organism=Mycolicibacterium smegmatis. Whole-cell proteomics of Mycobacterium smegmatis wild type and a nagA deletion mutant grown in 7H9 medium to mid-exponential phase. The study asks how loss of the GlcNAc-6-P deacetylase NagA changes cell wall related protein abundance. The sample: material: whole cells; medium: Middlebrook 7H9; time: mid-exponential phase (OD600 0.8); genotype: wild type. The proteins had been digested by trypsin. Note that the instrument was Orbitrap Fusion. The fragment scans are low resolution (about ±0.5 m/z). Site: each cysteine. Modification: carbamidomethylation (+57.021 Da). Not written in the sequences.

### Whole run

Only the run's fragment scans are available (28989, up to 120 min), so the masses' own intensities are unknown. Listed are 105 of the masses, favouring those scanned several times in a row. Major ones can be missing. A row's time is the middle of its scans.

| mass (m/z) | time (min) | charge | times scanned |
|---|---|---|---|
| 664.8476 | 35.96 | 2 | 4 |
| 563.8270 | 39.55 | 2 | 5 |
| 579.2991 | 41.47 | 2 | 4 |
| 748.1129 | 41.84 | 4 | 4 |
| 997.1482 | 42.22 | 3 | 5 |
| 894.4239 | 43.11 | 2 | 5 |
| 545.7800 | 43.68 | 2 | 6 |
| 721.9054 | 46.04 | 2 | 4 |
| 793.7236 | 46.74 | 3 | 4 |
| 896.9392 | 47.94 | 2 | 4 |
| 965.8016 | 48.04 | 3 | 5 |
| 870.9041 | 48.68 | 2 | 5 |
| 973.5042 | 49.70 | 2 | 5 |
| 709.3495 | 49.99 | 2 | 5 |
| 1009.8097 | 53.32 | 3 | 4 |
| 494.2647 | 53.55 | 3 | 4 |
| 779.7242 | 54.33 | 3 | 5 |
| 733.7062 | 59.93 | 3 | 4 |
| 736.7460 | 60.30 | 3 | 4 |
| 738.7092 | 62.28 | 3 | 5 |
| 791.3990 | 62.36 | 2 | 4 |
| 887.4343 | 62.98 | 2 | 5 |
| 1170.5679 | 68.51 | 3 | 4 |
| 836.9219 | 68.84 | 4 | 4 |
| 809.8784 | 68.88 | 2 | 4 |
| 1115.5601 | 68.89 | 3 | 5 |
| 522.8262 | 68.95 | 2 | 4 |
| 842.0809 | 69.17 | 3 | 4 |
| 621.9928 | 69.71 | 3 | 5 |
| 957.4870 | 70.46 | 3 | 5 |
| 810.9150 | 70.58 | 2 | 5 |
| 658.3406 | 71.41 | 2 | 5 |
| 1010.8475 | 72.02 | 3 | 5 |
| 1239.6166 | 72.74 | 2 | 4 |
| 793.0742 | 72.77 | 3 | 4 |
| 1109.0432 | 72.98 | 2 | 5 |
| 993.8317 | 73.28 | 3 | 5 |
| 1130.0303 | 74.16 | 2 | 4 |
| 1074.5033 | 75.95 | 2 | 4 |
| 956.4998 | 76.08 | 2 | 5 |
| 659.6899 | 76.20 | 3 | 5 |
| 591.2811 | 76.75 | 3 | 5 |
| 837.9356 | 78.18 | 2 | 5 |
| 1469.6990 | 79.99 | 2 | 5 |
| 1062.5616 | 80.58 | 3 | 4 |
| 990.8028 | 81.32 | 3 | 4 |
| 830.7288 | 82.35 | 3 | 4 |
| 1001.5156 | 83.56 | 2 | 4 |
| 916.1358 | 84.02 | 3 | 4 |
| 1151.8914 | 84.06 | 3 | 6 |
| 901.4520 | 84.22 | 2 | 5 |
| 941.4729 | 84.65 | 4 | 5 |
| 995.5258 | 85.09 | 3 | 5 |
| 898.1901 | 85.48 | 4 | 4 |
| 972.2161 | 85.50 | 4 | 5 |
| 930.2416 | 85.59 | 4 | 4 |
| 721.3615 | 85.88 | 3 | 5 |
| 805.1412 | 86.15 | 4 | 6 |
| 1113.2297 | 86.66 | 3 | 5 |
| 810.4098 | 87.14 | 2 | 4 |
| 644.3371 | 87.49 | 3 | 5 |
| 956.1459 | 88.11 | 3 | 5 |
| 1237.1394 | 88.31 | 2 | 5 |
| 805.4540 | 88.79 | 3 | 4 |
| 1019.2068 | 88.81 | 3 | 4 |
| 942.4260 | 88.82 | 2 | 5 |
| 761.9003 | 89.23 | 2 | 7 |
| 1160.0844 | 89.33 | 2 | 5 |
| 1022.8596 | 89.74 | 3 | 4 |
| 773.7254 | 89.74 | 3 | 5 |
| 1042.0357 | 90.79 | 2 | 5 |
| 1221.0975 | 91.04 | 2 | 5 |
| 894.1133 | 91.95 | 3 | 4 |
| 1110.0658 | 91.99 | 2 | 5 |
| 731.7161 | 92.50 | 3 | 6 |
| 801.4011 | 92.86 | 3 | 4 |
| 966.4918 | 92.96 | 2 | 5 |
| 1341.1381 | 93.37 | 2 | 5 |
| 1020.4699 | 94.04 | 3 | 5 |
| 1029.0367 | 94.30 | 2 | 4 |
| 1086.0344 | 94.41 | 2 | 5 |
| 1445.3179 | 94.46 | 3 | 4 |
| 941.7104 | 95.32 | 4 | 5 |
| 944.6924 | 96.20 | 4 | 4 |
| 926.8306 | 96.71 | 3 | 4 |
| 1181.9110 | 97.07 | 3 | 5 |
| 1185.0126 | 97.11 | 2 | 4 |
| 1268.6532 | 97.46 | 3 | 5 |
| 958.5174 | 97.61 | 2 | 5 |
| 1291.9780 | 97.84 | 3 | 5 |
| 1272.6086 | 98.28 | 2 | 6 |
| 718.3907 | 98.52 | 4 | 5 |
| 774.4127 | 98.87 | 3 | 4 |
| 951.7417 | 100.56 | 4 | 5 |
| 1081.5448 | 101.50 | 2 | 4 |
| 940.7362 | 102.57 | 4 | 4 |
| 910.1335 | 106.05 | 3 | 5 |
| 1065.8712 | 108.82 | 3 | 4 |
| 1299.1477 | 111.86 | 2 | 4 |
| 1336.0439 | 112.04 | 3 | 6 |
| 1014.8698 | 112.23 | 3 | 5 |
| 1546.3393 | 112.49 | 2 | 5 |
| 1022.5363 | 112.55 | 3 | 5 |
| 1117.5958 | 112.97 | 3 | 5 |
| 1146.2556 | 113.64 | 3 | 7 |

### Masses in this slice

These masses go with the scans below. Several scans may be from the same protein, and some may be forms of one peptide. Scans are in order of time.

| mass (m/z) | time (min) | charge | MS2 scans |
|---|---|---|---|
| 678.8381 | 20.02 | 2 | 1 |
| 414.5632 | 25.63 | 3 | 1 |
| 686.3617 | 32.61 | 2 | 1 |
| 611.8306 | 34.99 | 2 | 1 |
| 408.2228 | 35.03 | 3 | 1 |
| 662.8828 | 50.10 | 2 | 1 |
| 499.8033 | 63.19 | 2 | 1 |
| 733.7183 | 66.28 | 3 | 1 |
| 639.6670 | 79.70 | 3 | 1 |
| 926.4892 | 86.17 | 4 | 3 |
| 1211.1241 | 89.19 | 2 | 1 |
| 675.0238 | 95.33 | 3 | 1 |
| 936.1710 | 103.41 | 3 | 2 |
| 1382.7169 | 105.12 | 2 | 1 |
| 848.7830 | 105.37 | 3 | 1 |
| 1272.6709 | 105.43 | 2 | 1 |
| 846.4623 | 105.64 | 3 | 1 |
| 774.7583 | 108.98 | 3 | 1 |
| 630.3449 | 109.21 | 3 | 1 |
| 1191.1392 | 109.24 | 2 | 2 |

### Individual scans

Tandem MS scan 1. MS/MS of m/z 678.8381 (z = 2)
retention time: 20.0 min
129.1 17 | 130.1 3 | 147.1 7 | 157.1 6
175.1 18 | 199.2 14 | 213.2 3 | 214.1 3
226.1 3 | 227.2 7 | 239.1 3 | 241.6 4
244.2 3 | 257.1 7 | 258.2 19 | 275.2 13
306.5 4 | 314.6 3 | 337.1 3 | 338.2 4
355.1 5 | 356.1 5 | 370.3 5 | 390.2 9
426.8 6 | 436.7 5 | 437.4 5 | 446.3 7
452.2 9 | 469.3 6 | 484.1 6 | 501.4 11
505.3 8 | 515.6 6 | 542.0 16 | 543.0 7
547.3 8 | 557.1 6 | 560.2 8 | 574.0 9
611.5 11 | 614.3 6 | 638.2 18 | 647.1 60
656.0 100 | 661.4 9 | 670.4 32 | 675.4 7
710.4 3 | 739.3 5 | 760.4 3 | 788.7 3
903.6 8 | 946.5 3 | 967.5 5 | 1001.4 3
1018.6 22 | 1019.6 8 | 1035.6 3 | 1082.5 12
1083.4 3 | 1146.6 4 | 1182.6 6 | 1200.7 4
Peptide candidates:
1. RGM(ox)LHQLDDQK (confidence 99%)
Peak annotations: a1+ or y1-H2O+ at 129.1, y1+ at 147.1, b2+ at 214.1, y2-H2O+ at 257.1, y2-NH3+ at 258.2, y2+ at 275.2, y3+ at 390.2, a4+ at 446.3, y4+ at 505.3, b9++ at 542.0, b5+ at 611.5, b6+ at 739.3, b8+ at 967.5, b9+ at 1082.5, b9+ M+1 at 1083.4, y10+ at 1200.7

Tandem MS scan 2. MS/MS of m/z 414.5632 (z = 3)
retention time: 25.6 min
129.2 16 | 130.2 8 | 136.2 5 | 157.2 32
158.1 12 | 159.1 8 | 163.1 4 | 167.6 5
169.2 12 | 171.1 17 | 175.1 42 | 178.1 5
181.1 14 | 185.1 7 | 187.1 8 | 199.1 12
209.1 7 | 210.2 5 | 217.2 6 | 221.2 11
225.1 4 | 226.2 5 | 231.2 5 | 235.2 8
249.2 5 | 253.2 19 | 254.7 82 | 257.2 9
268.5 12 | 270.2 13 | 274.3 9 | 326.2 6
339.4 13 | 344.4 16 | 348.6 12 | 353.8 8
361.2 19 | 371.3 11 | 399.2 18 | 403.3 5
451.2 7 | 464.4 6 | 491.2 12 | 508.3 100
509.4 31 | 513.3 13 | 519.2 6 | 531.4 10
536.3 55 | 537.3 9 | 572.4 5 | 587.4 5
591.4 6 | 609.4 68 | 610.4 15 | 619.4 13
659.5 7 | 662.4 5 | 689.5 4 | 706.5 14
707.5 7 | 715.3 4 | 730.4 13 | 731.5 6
Peptide candidates:
1. LREHPTFSVR (confidence 99%)
Peak annotations: y1-H2O+ at 157.2, y1+ at 175.1, y3++ at 181.1, b2-NH3+ at 253.2, y4++ at 254.7, y2-NH3+ at 257.2, b2+ at 270.2, y2+ at 274.3, y6++ at 353.8, y3+ at 361.2, b3+ at 399.2, y4+ at 508.3, y4+ M+1 at 509.4, b4+ at 536.3, b4+ M+1 at 537.3, y5-H2O+ at 591.4, y5+ at 609.4, y5+ M+1 at 610.4, y6+ at 706.5, y6+ M+1 at 707.5

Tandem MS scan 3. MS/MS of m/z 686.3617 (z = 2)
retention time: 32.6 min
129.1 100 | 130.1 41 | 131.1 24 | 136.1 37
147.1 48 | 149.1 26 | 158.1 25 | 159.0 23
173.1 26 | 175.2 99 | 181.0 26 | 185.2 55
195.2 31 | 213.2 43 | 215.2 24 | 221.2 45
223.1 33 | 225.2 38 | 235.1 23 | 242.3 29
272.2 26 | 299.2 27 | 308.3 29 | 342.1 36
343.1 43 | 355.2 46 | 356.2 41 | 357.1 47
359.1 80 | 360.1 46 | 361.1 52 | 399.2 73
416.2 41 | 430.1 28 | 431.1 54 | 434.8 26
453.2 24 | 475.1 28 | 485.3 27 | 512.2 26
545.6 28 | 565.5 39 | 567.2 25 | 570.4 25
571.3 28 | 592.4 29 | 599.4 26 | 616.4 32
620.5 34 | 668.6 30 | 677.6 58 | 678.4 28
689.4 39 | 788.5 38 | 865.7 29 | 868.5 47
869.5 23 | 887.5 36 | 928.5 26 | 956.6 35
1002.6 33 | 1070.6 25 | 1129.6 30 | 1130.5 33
Peptide candidates:
1. GGVRDVVLCPGSR (confidence 99%)
Peak annotations: y1-NH3+ at 158.1, y1+ at 175.2, y4+ at 416.2, b5+ at 485.3, b12++ at 599.4, parent-H2O++ at 677.6, y6+ at 689.4, y7+ at 788.5, y8+ at 887.5, b9+ at 956.6, y9+ at 1002.6

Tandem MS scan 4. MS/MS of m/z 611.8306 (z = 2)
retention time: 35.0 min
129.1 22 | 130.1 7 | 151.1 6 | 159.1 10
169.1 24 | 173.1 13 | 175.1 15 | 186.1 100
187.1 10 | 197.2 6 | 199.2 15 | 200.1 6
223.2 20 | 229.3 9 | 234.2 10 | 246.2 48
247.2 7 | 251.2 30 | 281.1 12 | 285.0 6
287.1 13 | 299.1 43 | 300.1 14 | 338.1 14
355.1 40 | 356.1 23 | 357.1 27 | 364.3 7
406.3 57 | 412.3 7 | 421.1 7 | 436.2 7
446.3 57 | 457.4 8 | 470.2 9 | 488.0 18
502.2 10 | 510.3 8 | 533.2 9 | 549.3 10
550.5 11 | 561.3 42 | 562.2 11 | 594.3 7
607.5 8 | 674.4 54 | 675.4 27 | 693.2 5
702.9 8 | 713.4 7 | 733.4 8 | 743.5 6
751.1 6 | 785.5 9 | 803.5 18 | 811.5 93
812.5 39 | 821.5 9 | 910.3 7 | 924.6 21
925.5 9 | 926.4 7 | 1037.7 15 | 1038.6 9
Peptide candidates:
1. GQLIHIDAEAR (confidence 99%)
Peak annotations: b2-NH3+ at 169.1, y1+ at 175.1, b2+ at 186.1, y2+ at 246.2, b3-H2O+ or y5++ at 281.1, b3+ at 299.1, y3-H2O+ at 357.1, y7++ at 406.3, b4+ at 412.3, y4+ at 446.3, b5+ at 549.3, y5+ at 561.3, y5+ M+1 at 562.2, y6+ at 674.4, y6+ M+1 at 675.4, y7+ at 811.5, y7+ M+1 at 812.5, y8+ at 924.6, y8+ M+1 at 925.5, y9+ at 1037.7, y9+ M+1 at 1038.6

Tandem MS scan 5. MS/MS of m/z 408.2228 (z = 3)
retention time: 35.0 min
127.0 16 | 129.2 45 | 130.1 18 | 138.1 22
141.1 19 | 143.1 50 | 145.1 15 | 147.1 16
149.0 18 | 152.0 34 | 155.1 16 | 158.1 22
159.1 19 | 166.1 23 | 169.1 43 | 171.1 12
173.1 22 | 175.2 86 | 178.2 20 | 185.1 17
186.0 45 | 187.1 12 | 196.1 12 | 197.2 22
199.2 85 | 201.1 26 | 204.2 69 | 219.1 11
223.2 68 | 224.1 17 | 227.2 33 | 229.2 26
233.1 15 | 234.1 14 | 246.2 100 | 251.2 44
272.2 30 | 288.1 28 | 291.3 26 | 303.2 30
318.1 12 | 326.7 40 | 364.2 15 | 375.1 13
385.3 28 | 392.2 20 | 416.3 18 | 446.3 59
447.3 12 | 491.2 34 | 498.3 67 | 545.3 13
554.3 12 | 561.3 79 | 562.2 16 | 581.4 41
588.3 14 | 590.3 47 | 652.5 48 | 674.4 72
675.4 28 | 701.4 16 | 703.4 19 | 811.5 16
The same neutral mass as scan 4, at another charge and at about the same time. Shared peaks include scan 4's b2+, y1+, y2+, y4+, y5+, y6+ and y7+.
Peptide candidates:
1. GQLIHIDAEAR (confidence 99%)
Peak annotations: a2+ or y1-NH3+ at 158.1, b2-NH3+ at 169.1, y1+ at 175.2, b2+ at 186.0, y2+ at 246.2, y3+ at 375.1, y4+ at 446.3, y4+ M+1 at 447.3, y5+ at 561.3, y5+ M+1 at 562.2, y6+ at 674.4, y6+ M+1 at 675.4, y7+ at 811.5

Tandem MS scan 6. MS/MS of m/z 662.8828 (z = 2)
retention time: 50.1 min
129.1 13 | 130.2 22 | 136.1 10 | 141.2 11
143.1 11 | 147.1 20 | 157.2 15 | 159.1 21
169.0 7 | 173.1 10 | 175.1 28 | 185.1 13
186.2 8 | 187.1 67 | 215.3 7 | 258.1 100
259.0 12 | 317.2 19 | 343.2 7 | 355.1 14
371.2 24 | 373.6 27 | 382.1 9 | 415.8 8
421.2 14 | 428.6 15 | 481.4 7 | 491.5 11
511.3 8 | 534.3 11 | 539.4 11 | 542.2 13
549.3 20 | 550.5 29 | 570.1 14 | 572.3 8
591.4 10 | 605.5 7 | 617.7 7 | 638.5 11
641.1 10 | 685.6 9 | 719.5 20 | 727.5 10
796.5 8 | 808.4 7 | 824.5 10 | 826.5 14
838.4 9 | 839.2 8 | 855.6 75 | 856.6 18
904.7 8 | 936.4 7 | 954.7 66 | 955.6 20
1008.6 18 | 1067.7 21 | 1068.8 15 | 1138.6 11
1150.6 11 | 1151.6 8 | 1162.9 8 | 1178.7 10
Peptide candidates:
1. DAALVGLRPDGIK (confidence 99%)
Peak annotations: y1-H2O+ at 129.1, y1+ at 147.1, a2+ at 159.1, b2-H2O+ at 169.0, b2+ at 187.1, b3+ at 258.1, y3+ at 317.2, b4+ at 371.2, y8++ at 428.6, y5-H2O+ at 511.3, y10++ at 534.3, y11++ at 570.1, y12++ at 605.5, b8+ at 796.5, y8+ at 855.6, y8+ M+1 at 856.6, y9+ at 954.7, y9+ M+1 at 955.6, b10+ at 1008.6, y10+ at 1067.7, y10+ M+1 at 1068.8, y11+ at 1138.6, b12+ at 1178.7

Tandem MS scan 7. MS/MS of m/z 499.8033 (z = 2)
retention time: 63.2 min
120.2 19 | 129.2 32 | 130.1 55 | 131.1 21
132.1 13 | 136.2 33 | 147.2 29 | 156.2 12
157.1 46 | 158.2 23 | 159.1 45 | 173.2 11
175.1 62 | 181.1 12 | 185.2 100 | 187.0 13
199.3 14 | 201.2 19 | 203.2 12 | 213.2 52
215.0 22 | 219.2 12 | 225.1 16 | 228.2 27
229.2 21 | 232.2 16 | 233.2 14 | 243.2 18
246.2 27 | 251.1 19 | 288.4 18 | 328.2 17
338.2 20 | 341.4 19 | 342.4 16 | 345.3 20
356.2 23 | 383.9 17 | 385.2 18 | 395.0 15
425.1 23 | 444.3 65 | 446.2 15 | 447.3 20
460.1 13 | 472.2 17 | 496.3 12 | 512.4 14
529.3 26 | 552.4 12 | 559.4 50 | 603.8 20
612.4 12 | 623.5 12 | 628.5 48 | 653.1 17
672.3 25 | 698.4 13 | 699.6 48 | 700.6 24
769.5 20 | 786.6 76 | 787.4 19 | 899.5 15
Peptide candidates:
1. VLNIDVGLR (confidence 99%)
Peak annotations: y1-H2O+ at 157.1, y1+ at 175.1, a2+ at 185.2, b2+ at 213.2, y3+ at 345.3, y4+ at 444.3, y5+ at 559.4, y6+ at 672.3, y7-NH3+ at 769.5, y7+ at 786.6, y7+ M+1 at 787.4, y8+ at 899.5

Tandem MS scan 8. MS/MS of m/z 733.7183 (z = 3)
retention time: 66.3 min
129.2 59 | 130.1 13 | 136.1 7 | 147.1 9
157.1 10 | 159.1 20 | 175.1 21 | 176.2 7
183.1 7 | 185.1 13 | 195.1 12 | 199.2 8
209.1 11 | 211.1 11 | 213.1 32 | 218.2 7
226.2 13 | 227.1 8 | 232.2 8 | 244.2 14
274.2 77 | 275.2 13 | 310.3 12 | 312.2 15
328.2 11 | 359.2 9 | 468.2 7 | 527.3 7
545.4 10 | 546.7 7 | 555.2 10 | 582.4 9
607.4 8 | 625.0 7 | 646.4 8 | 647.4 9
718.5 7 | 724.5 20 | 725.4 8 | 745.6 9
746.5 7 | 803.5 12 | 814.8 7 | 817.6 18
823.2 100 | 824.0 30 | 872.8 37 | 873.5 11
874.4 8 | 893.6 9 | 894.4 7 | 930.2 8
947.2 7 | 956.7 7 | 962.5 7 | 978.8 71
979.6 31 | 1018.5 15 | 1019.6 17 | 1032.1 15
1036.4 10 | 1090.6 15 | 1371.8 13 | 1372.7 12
Peptide candidates:
1. KDPDVPLVVSEVNFDRDVR (confidence 99%)
Peak annotations: y1-H2O+ at 157.1, y1+ at 175.1, y3++ at 195.1, b2-H2O+ at 226.2, b2+ at 244.2, y2+ at 274.2, y4+ at 545.4, b5+ at 555.2, y14++ at 823.2, y15++ at 872.8, y16++ at 930.2, y17++ at 978.8, y18++ at 1036.4

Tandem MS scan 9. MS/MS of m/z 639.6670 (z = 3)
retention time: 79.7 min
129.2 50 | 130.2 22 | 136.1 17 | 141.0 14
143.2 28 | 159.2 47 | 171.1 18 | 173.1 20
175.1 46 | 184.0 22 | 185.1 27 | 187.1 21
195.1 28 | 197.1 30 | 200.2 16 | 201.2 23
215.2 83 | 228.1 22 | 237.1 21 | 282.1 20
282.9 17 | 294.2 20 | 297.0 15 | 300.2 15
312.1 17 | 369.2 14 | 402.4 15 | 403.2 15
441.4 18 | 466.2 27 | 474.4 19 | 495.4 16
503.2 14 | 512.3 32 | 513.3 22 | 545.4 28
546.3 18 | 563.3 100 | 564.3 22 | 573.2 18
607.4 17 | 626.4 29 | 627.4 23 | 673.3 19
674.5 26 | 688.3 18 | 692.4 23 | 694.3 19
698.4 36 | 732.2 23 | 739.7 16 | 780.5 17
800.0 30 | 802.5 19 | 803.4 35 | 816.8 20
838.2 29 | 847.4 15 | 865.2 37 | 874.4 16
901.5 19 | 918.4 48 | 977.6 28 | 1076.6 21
Peptide candidates:
1. EISGFGIHVTAIEPGSFR (confidence 99%)
Peak annotations: y1+ at 175.1, a2+ at 215.2, b3-H2O+ at 312.1, b4-H2O+ at 369.2, y4+ at 466.2, b10-H2O++ at 512.3, y5+ at 563.3, y5+ M+1 at 564.3, b6-H2O+ at 573.2, y11++ at 607.4, y13++ or y6+ at 692.4, y16++ at 838.2, y9+ at 977.6, y10+ at 1076.6

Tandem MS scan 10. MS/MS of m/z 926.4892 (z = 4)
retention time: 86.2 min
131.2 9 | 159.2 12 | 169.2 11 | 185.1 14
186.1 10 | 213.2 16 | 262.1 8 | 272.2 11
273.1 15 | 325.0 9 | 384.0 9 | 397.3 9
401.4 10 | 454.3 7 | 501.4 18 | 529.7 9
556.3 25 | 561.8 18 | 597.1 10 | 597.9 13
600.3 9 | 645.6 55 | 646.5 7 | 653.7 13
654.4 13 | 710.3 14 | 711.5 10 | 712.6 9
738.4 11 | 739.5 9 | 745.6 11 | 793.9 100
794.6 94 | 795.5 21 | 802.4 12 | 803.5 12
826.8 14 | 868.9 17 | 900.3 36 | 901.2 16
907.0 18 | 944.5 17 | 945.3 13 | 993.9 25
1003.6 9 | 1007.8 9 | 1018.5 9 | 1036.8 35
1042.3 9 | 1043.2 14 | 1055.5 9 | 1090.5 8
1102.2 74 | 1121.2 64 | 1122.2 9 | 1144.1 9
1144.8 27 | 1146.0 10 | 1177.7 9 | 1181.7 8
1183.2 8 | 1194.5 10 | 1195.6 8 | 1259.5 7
Peptide candidates:
1. SANAGPVQFDIPLREPLVPDPAEPAGGTIPPGRPGGR (confidence 90%)
Peak annotations: a2+ at 131.2, b2+ at 159.2, b3+ at 273.1, b5-NH3+ at 384.0, y8++ at 397.3, b7+ or y13++ at 597.1, y14++ at 645.6, y16++ at 745.6, y17++ at 793.9, y19++ at 900.3, y10+ at 1007.8

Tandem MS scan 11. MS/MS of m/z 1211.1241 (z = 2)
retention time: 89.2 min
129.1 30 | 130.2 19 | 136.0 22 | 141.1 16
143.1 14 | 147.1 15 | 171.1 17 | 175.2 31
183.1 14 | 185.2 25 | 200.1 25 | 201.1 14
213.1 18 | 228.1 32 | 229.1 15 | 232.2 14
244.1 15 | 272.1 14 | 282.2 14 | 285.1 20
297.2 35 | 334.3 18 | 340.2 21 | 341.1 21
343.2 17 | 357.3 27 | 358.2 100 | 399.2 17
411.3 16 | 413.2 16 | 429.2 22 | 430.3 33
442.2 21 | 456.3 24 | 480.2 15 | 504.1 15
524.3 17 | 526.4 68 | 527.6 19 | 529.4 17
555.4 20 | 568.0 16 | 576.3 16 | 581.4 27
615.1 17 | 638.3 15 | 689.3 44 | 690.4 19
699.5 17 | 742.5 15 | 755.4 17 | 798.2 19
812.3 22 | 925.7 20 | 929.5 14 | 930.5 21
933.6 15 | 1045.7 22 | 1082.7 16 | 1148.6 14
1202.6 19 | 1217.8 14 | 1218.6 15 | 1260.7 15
Peptide candidates:
1. AVIDGVEQLVHDGSALQYPAPNK (confidence 99%)
Peak annotations: y1-H2O+ at 129.1, immonium Y at 136.0, a2+ at 143.1, y1+ at 147.1, b2+ at 171.1, y2-NH3+ at 244.1, y3-H2O+ at 340.2, y3+ at 358.2, b4+ at 399.2, y4-H2O+ at 411.3, y4+ at 429.2, b5+ at 456.3, y5+ at 526.4, y5+ M+1 at 527.6, b6+ at 555.4, y6+ at 689.3, y6+ M+1 at 690.4, y13++ at 699.5, b9+ at 925.7, y8+ at 930.5, y12+ at 1260.7

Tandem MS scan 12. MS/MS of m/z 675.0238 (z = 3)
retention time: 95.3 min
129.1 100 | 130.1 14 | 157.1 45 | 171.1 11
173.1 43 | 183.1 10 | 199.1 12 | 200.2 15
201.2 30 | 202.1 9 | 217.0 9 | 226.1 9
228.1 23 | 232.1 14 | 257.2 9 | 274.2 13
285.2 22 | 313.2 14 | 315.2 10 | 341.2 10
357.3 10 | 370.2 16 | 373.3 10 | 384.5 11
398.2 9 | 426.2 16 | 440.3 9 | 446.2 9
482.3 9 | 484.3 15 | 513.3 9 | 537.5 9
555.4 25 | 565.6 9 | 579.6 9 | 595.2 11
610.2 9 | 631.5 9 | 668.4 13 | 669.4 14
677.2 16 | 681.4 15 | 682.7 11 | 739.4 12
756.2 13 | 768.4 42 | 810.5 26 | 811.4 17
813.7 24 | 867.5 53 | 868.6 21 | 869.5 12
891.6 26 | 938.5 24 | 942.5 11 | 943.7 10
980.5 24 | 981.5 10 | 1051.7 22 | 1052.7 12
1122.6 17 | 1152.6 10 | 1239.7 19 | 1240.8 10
Peptide candidates:
1. GVAGIDGTISTAIGAALAHDGR (confidence 99%)
Peak annotations: a2+ at 129.1, b2+ at 157.1, a3+ at 200.2, b3+ at 228.1, y2+ at 232.1, a4+ or b6++ at 257.2, b4+ at 285.2, b5+ at 398.2, y4+ at 484.3, b6+ at 513.3, y5+ at 555.4, y6+ at 668.4, y14++ at 677.2, y7+ at 739.4, y16++ at 756.2, y8+ at 810.5, y8+ M+1 at 811.4, y17++ at 813.7, y9+ at 867.5, y9+ M+1 at 868.6, y10+ at 980.5, y10+ M+1 at 981.5, y11+ at 1051.7, y11+ M+1 at 1052.7, y12+ at 1152.6, y13+ at 1239.7, y13+ M+1 at 1240.8

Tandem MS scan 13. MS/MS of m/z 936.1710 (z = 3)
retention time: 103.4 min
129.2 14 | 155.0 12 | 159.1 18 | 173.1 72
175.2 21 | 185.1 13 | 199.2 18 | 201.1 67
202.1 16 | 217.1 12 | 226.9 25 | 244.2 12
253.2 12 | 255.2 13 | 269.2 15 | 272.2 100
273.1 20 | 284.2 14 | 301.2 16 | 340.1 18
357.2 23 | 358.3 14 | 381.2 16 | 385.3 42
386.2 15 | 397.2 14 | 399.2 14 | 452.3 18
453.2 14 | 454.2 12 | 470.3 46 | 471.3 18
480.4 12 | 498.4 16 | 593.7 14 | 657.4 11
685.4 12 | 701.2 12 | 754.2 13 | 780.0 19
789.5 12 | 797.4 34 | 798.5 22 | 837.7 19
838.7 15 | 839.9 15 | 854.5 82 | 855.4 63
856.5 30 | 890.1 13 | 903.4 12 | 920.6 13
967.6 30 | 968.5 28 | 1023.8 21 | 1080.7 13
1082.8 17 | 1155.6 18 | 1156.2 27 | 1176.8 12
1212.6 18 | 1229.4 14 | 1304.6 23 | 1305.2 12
Peptide candidates:
1. TVALIGDLTFVHDSSGLLIGPTEPTPR (confidence 90%)
Peak annotations: a2+ at 173.1, y1+ at 175.2, b2+ at 201.1, a3+ at 244.2, y2-NH3+ or b3-NH3+ at 255.2, b3+ or y2+ at 272.2, b4+ at 385.3, b4+ M+1 at 386.2, y4-H2O+ at 452.3, y4+ at 470.3, y4+ M+1 at 471.3, b5-H2O+ at 480.4, b5+ at 498.4, y7+ at 797.4, y7+ M+1 at 798.5, y8+ at 854.5, b18++ at 920.6, y9+ at 967.6, y10+ at 1080.7, y22++ at 1155.6

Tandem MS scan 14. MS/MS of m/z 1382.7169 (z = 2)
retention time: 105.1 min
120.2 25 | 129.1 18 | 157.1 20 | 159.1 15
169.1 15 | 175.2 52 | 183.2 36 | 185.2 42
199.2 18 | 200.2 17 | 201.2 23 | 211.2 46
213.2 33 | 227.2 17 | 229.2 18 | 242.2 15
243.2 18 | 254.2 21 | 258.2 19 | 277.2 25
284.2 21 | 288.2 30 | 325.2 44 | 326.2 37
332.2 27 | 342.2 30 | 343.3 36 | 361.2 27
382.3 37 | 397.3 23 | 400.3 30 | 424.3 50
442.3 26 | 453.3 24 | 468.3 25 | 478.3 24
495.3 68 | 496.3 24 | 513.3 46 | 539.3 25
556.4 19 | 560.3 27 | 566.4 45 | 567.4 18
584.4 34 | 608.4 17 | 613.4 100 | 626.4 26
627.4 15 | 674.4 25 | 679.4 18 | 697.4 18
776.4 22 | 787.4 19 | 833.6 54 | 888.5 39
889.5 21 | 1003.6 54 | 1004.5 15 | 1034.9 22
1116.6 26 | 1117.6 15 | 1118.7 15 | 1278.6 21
Peptide candidates:
1. AAISLGLAPDLTGPNAADLDTLNAQWR (confidence 90%)
Peak annotations: y1-H2O+ at 157.1, immonium W at 159.1, y1+ at 175.2, b4-H2O+ at 325.2, b4+ at 343.3, y2+ at 361.2, b6-H2O+ at 495.3, b6-H2O+ M+1 at 496.3, b6+ at 513.3, y4+ at 560.3, b7-H2O+ at 608.4, b7+ at 626.4, y5+ at 674.4, b8-H2O+ at 679.4, b8+ at 697.4, y6+ at 787.4, y7+ at 888.5, y7+ M+1 at 889.5, y8+ at 1003.6, y9+ at 1116.6, y9+ M+1 at 1117.6

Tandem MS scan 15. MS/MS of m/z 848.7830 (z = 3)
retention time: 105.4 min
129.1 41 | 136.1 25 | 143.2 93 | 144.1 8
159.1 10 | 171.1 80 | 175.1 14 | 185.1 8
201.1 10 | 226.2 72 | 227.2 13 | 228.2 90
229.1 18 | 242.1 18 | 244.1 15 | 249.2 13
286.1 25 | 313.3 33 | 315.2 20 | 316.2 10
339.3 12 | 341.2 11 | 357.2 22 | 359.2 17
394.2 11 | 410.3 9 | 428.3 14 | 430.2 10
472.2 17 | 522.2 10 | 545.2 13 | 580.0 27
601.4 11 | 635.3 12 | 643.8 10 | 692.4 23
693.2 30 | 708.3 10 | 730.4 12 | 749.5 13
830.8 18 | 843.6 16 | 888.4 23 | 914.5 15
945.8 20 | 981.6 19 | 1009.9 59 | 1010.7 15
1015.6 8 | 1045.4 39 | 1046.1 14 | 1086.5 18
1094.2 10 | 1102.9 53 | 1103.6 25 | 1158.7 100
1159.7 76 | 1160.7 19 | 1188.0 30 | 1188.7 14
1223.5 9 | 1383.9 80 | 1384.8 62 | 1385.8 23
Peptide candidates:
1. VAGLDAGADDYLPKPFALEELLAR (confidence 99%)
Peak annotations: immonium Y at 136.1, a2+ at 143.2, b2+ at 171.1, y1+ at 175.1, b3+ at 228.2, a4+ at 313.3, b4+ at 341.2, y3+ at 359.2, a5+ at 428.3, y4+ at 472.2, y10++ at 580.0, y5+ at 601.4, y12++ at 692.4, y6+ at 730.4, y14++ at 830.8, y7+ at 843.6, y15++ at 888.4, y8+ at 914.5, y16++ at 945.8, y18++ at 1009.9, y19++ at 1045.4, y20++ at 1102.9, y10+ at 1158.7, y10+ M+1 at 1159.7, y22++ at 1188.0, y23++ at 1223.5, y12+ at 1383.9, y12+ M+1 at 1384.8

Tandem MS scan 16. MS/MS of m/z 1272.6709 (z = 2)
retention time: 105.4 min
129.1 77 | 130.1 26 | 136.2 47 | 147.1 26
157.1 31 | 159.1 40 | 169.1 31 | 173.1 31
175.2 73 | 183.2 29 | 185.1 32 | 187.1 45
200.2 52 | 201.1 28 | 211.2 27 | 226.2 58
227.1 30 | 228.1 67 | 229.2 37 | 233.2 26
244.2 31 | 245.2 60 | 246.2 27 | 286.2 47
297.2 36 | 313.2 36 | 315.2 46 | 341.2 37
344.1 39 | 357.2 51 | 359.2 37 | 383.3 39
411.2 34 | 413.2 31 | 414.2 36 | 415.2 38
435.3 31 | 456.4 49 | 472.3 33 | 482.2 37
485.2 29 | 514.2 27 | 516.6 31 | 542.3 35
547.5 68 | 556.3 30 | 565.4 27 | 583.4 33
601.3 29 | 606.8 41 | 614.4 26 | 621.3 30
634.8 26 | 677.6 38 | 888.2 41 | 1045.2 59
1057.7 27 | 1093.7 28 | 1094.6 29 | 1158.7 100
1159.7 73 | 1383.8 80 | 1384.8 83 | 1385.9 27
The same neutral mass as scan 15, in a different charge state and at about the same time. Recurring here: that scan's y1+, y3+, y4+, y5+, y10+, y12+, y15++ and y19++.
Peptide candidates:
1. VAGLDAGADDYLPKPFALEELLAR (confidence 90%)
Peak annotations: immonium Y at 136.2, y1-H2O+ at 157.1, y1+ at 175.2, a3+ at 200.2, b3-NH3+ at 211.2, b3+ at 228.1, y2+ at 246.2, a4+ at 313.2, b4+ at 341.2, y3+ at 359.2, b5+ at 456.4, y4+ at 472.3, y5+ at 601.3, y15++ at 888.2, y19++ at 1045.2, b21++ or y20-H2O++ at 1093.7, y10+ at 1158.7, y10+ M+1 at 1159.7, y12+ at 1383.8, y12+ M+1 at 1384.8

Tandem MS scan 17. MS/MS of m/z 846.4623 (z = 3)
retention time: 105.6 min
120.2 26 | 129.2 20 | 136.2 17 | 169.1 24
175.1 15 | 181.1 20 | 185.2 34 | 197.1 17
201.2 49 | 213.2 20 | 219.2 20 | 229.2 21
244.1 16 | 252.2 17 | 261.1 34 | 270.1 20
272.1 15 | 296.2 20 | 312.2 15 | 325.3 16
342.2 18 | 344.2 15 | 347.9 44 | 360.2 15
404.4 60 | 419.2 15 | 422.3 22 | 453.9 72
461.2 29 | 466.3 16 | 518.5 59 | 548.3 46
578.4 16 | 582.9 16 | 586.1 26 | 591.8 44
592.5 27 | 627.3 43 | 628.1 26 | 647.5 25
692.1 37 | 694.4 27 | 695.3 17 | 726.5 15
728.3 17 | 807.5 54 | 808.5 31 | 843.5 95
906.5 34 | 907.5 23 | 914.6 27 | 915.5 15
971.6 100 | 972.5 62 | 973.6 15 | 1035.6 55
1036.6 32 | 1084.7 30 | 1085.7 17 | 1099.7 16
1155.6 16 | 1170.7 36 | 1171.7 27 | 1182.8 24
Peptide candidates:
1. RSPGGPAALVEFAEALGAPVVSTVGGK (confidence 99%)
Peak annotations: immonium F at 120.2, a1+ or y1-H2O+ at 129.2, b2+ at 244.1, y3+ at 261.1, b7++ at 312.2, y4-H2O+ at 342.2, b8++ at 347.9, y4+ at 360.2, b9++ at 404.4, y9++ at 422.3, b10++ at 453.9, y5+ at 461.2, b11++ at 518.5, y6+ at 548.3, y13++ at 578.4, b12++ at 591.8, b13++ at 627.3, y7+ at 647.5, b14++ at 692.1, b8+ at 694.4, b9+ at 807.5, b9+ M+1 at 808.5, y9+ at 843.5, b10+ at 906.5, b10+ M+1 at 907.5, y10+ at 914.6, y10+ M+1 at 915.5, y11+ at 971.6, y11+ M+1 at 972.5, b11+ at 1035.6, b11+ M+1 at 1036.6, y12+ at 1084.7, y12+ M+1 at 1085.7, y13+ at 1155.6

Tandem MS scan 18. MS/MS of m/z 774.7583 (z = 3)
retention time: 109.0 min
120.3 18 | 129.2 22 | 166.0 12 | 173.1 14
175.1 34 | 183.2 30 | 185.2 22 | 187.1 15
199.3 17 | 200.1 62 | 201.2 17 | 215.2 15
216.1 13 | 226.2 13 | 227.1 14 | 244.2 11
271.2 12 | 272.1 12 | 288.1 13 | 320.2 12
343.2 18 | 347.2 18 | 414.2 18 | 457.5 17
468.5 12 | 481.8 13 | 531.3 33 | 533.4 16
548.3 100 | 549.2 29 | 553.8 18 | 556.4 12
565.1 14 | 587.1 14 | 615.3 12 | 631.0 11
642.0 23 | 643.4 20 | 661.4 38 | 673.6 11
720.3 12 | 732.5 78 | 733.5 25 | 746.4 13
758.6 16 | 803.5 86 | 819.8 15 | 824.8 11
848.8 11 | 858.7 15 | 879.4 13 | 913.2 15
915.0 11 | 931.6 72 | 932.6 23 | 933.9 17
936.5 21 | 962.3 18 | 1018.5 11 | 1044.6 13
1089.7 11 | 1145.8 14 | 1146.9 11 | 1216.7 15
Peptide candidates:
1. AQFATNVFGVAATLQAALPYLR (confidence 99%)
Peak annotations: immonium F at 120.3, y1+ at 175.1, b2-NH3+ at 183.2, b2+ at 200.1, y3++ at 226.2, b3+ at 347.2, y4-NH3+ at 531.3, y4+ at 548.3, y4+ M+1 at 549.2, b11++ at 553.8, b6-H2O+ at 615.3, b13-H2O++ at 631.0, y5+ at 661.4, y6+ at 732.5, y6+ M+1 at 733.5, y7+ at 803.5, y8+ at 931.6, y8+ M+1 at 932.6, b9+ at 936.5, b10-NH3+ or b20++ at 1018.5, y9+ at 1044.6, y10+ at 1145.8, y10+ M+1 at 1146.9, y11+ at 1216.7

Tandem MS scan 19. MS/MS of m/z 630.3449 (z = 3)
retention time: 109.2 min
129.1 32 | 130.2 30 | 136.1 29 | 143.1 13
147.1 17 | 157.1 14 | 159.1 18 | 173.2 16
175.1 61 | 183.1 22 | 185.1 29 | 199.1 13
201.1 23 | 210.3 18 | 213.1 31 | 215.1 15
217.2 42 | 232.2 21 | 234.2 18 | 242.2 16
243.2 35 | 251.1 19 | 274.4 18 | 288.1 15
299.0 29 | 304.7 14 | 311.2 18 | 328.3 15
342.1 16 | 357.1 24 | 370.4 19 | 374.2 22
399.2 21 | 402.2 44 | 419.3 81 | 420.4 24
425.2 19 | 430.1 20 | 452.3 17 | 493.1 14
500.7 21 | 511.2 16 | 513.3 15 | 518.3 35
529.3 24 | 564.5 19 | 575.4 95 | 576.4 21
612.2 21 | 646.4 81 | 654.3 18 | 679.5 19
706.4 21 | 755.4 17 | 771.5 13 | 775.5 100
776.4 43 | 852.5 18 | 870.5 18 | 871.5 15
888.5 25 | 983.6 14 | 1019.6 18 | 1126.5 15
Peptide candidates:
1. VGTASLVLEMIEAGVPFR (confidence 99%)
Peak annotations: a2+ at 129.1, b2+ or y1-H2O+ at 157.1, y1+ at 175.1, y3++ at 210.3, b4-H2O+ at 311.2, y3+ at 419.3, y3+ M+1 at 420.4, y4+ at 518.3, b6+ at 529.3, y5+ at 575.4, y5+ M+1 at 576.4, y6+ at 646.4, y7+ at 775.5, y7+ M+1 at 776.4, b9-H2O+ at 852.5, b9+ at 870.5, y8+ at 888.5, b10-H2O+ at 983.6, y9+ at 1019.6

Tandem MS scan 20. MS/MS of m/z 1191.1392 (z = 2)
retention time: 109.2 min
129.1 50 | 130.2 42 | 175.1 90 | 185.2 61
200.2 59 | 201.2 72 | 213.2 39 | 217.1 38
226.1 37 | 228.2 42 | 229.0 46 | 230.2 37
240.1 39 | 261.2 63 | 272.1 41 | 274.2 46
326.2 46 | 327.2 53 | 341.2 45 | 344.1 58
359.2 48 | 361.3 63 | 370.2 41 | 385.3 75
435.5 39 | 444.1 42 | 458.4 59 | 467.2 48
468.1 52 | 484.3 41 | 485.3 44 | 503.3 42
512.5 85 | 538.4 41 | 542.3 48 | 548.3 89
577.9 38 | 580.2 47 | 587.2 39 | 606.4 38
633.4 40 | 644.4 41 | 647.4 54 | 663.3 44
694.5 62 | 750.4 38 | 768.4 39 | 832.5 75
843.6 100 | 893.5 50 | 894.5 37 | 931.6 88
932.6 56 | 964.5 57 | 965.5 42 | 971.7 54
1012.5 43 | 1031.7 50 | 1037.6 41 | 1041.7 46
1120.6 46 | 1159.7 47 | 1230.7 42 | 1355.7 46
Against scan 17, the neutral mass is about 156.10 Da lighter. The peaks in common include that scan's y3+, y6+, y7+, y9+ and y11+. Shifted by that mass: that scan's b8+ to 538.4 (b7+ here), b10+ to 750.4 (b9+ here).
Peptide candidates:
1. SPGGPAALVEFAEALGAPVVSTVGGK (confidence 90%)
Peak annotations: y1-H2O+ at 129.1, b2+ at 185.2, y3+ at 261.2, b6+ at 467.2, b7+ at 538.4, y6+ at 548.3, b8-H2O+ at 633.4, y7+ at 647.4, b9+ at 750.4, y9+ at 843.6, y11+ at 971.7, y15+ at 1355.7

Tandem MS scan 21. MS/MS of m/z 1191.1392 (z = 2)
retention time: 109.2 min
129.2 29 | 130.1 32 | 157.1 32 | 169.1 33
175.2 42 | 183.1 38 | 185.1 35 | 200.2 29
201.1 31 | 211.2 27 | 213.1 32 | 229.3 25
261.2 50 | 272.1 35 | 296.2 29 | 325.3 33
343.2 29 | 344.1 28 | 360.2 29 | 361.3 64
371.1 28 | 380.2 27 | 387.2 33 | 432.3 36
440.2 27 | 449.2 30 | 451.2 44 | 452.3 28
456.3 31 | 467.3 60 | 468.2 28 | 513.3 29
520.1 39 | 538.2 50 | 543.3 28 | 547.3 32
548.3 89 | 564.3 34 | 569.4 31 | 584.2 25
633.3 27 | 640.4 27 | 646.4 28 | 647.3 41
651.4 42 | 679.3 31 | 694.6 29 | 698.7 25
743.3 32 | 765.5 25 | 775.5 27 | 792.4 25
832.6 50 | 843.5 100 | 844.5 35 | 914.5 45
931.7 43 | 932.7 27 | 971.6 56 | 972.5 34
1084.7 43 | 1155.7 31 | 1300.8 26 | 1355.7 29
Same precursor as scan 20 and at about the same time. The peaks in common include scan 20's b6+, b7+, y3+, y6+, y7+, y9+, y11+ and y15+.
Peptide candidates:
1. SPGGPAALVEFAEALGAPVVSTVGGK (confidence 99%)
Peak annotations: y1-H2O+ at 129.2, a2+ at 157.1, b2+ at 185.1, y3+ at 261.2, y4-NH3+ at 343.2, y4+ at 360.2, b6-H2O+ at 449.2, b6+ at 467.3, b7+ at 538.2, y6+ at 548.3, b8-H2O+ at 633.3, y7+ at 647.3, b8+ at 651.4, y9+ at 843.5, y9+ M+1 at 844.5, y10+ at 914.5, y11+ at 971.6, y11+ M+1 at 972.5, y12+ at 1084.7, y13+ at 1155.7, y15+ at 1355.7

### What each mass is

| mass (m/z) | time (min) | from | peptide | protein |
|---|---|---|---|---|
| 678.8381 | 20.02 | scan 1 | RGM(ox)LHQLDDQK | acetolactate synthase (A0R0P5) |
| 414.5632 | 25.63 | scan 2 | LREHPTFSVR | AMP-binding enzyme (A0QXY3) |
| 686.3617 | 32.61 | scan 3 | GGVRDVVLCPGSR | menD |
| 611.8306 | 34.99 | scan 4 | GQLIHIDAEAR | acetolactate synthase (A0R0P5) |
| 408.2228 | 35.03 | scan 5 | GQLIHIDAEAR | acetolactate synthase (A0R0P5) |
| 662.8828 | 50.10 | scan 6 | DAALVGLRPDGIK | menD |
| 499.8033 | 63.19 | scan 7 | VLNIDVGLR | AMP-binding enzyme (A0QXY3) |
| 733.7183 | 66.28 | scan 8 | KDPDVPLVVSEVNFDRDVR | asd |
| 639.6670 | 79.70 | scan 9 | EISGFGIHVTAIEPGSFR | Short chain dehydrogenase (A0QXU2) |
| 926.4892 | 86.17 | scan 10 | SANAGPVQFDIPLREPLVPDPAEPAGGTIPPGRPGGR | menD |
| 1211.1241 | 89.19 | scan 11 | AVIDGVEQLVHDGSALQYPAPNK | asd |
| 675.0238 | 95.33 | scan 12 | GVAGIDGTISTAIGAALAHDGR | menD |
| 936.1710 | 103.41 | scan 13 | TVALIGDLTFVHDSSGLLIGPTEPTPR | menD |
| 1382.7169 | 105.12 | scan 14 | AAISLGLAPDLTGPNAADLDTLNAQWR | menD |
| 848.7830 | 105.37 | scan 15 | VAGLDAGADDYLPKPFALEELLAR | mprA |
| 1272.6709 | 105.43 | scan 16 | VAGLDAGADDYLPKPFALEELLAR | mprA |
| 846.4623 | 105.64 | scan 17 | RSPGGPAALVEFAEALGAPVVSTVGGK | acetolactate synthase (A0R0P5) |
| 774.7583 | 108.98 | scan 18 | AQFATNVFGVAATLQAALPYLR | Short chain dehydrogenase (A0QXU2) |
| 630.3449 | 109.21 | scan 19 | VGTASLVLEMIEAGVPFR | pafA |
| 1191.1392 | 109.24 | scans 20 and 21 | SPGGPAALVEFAEALGAPVVSTVGGK | acetolactate synthase (A0R0P5) |

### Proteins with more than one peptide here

- Scans 1, 4, 5, 17, 20 and 21: 4 peptides of acetolactate synthase (MSMEG_4460, A0R0P5). These scans cover residues 111-121, 217-243 and 294-304 of its 540 residues.
- Scans 2 and 7: 2 peptides of AMP-binding enzyme (MSMEG_3468, A0QXY3). These scans cover residues 113-121 and 288-297 of its 518 residues.
- Scans 3, 6, 10, 12, 13 and 14: 6 peptides of 2-succinyl-5-enolpyruvyl-6-hydroxy-3-cyclohexene-1-carboxylate synthase (menD, A0QRG5). These scans cover residues 18-30, 132-158, 173-209, 386-398 and 404-452 of its 546 residues.
- Scans 8 and 11: 2 peptides of Aspartate-semialdehyde dehydrogenase (asd, A0R5N7). These scans cover residues 99-117 and 177-199 of its 346 residues.
- Scans 9 and 18: 2 peptides of Short chain dehydrogenase (MSMEG_3426, A0QXU2). These scans cover residues 101-122 and 164-181 of its 283 residues.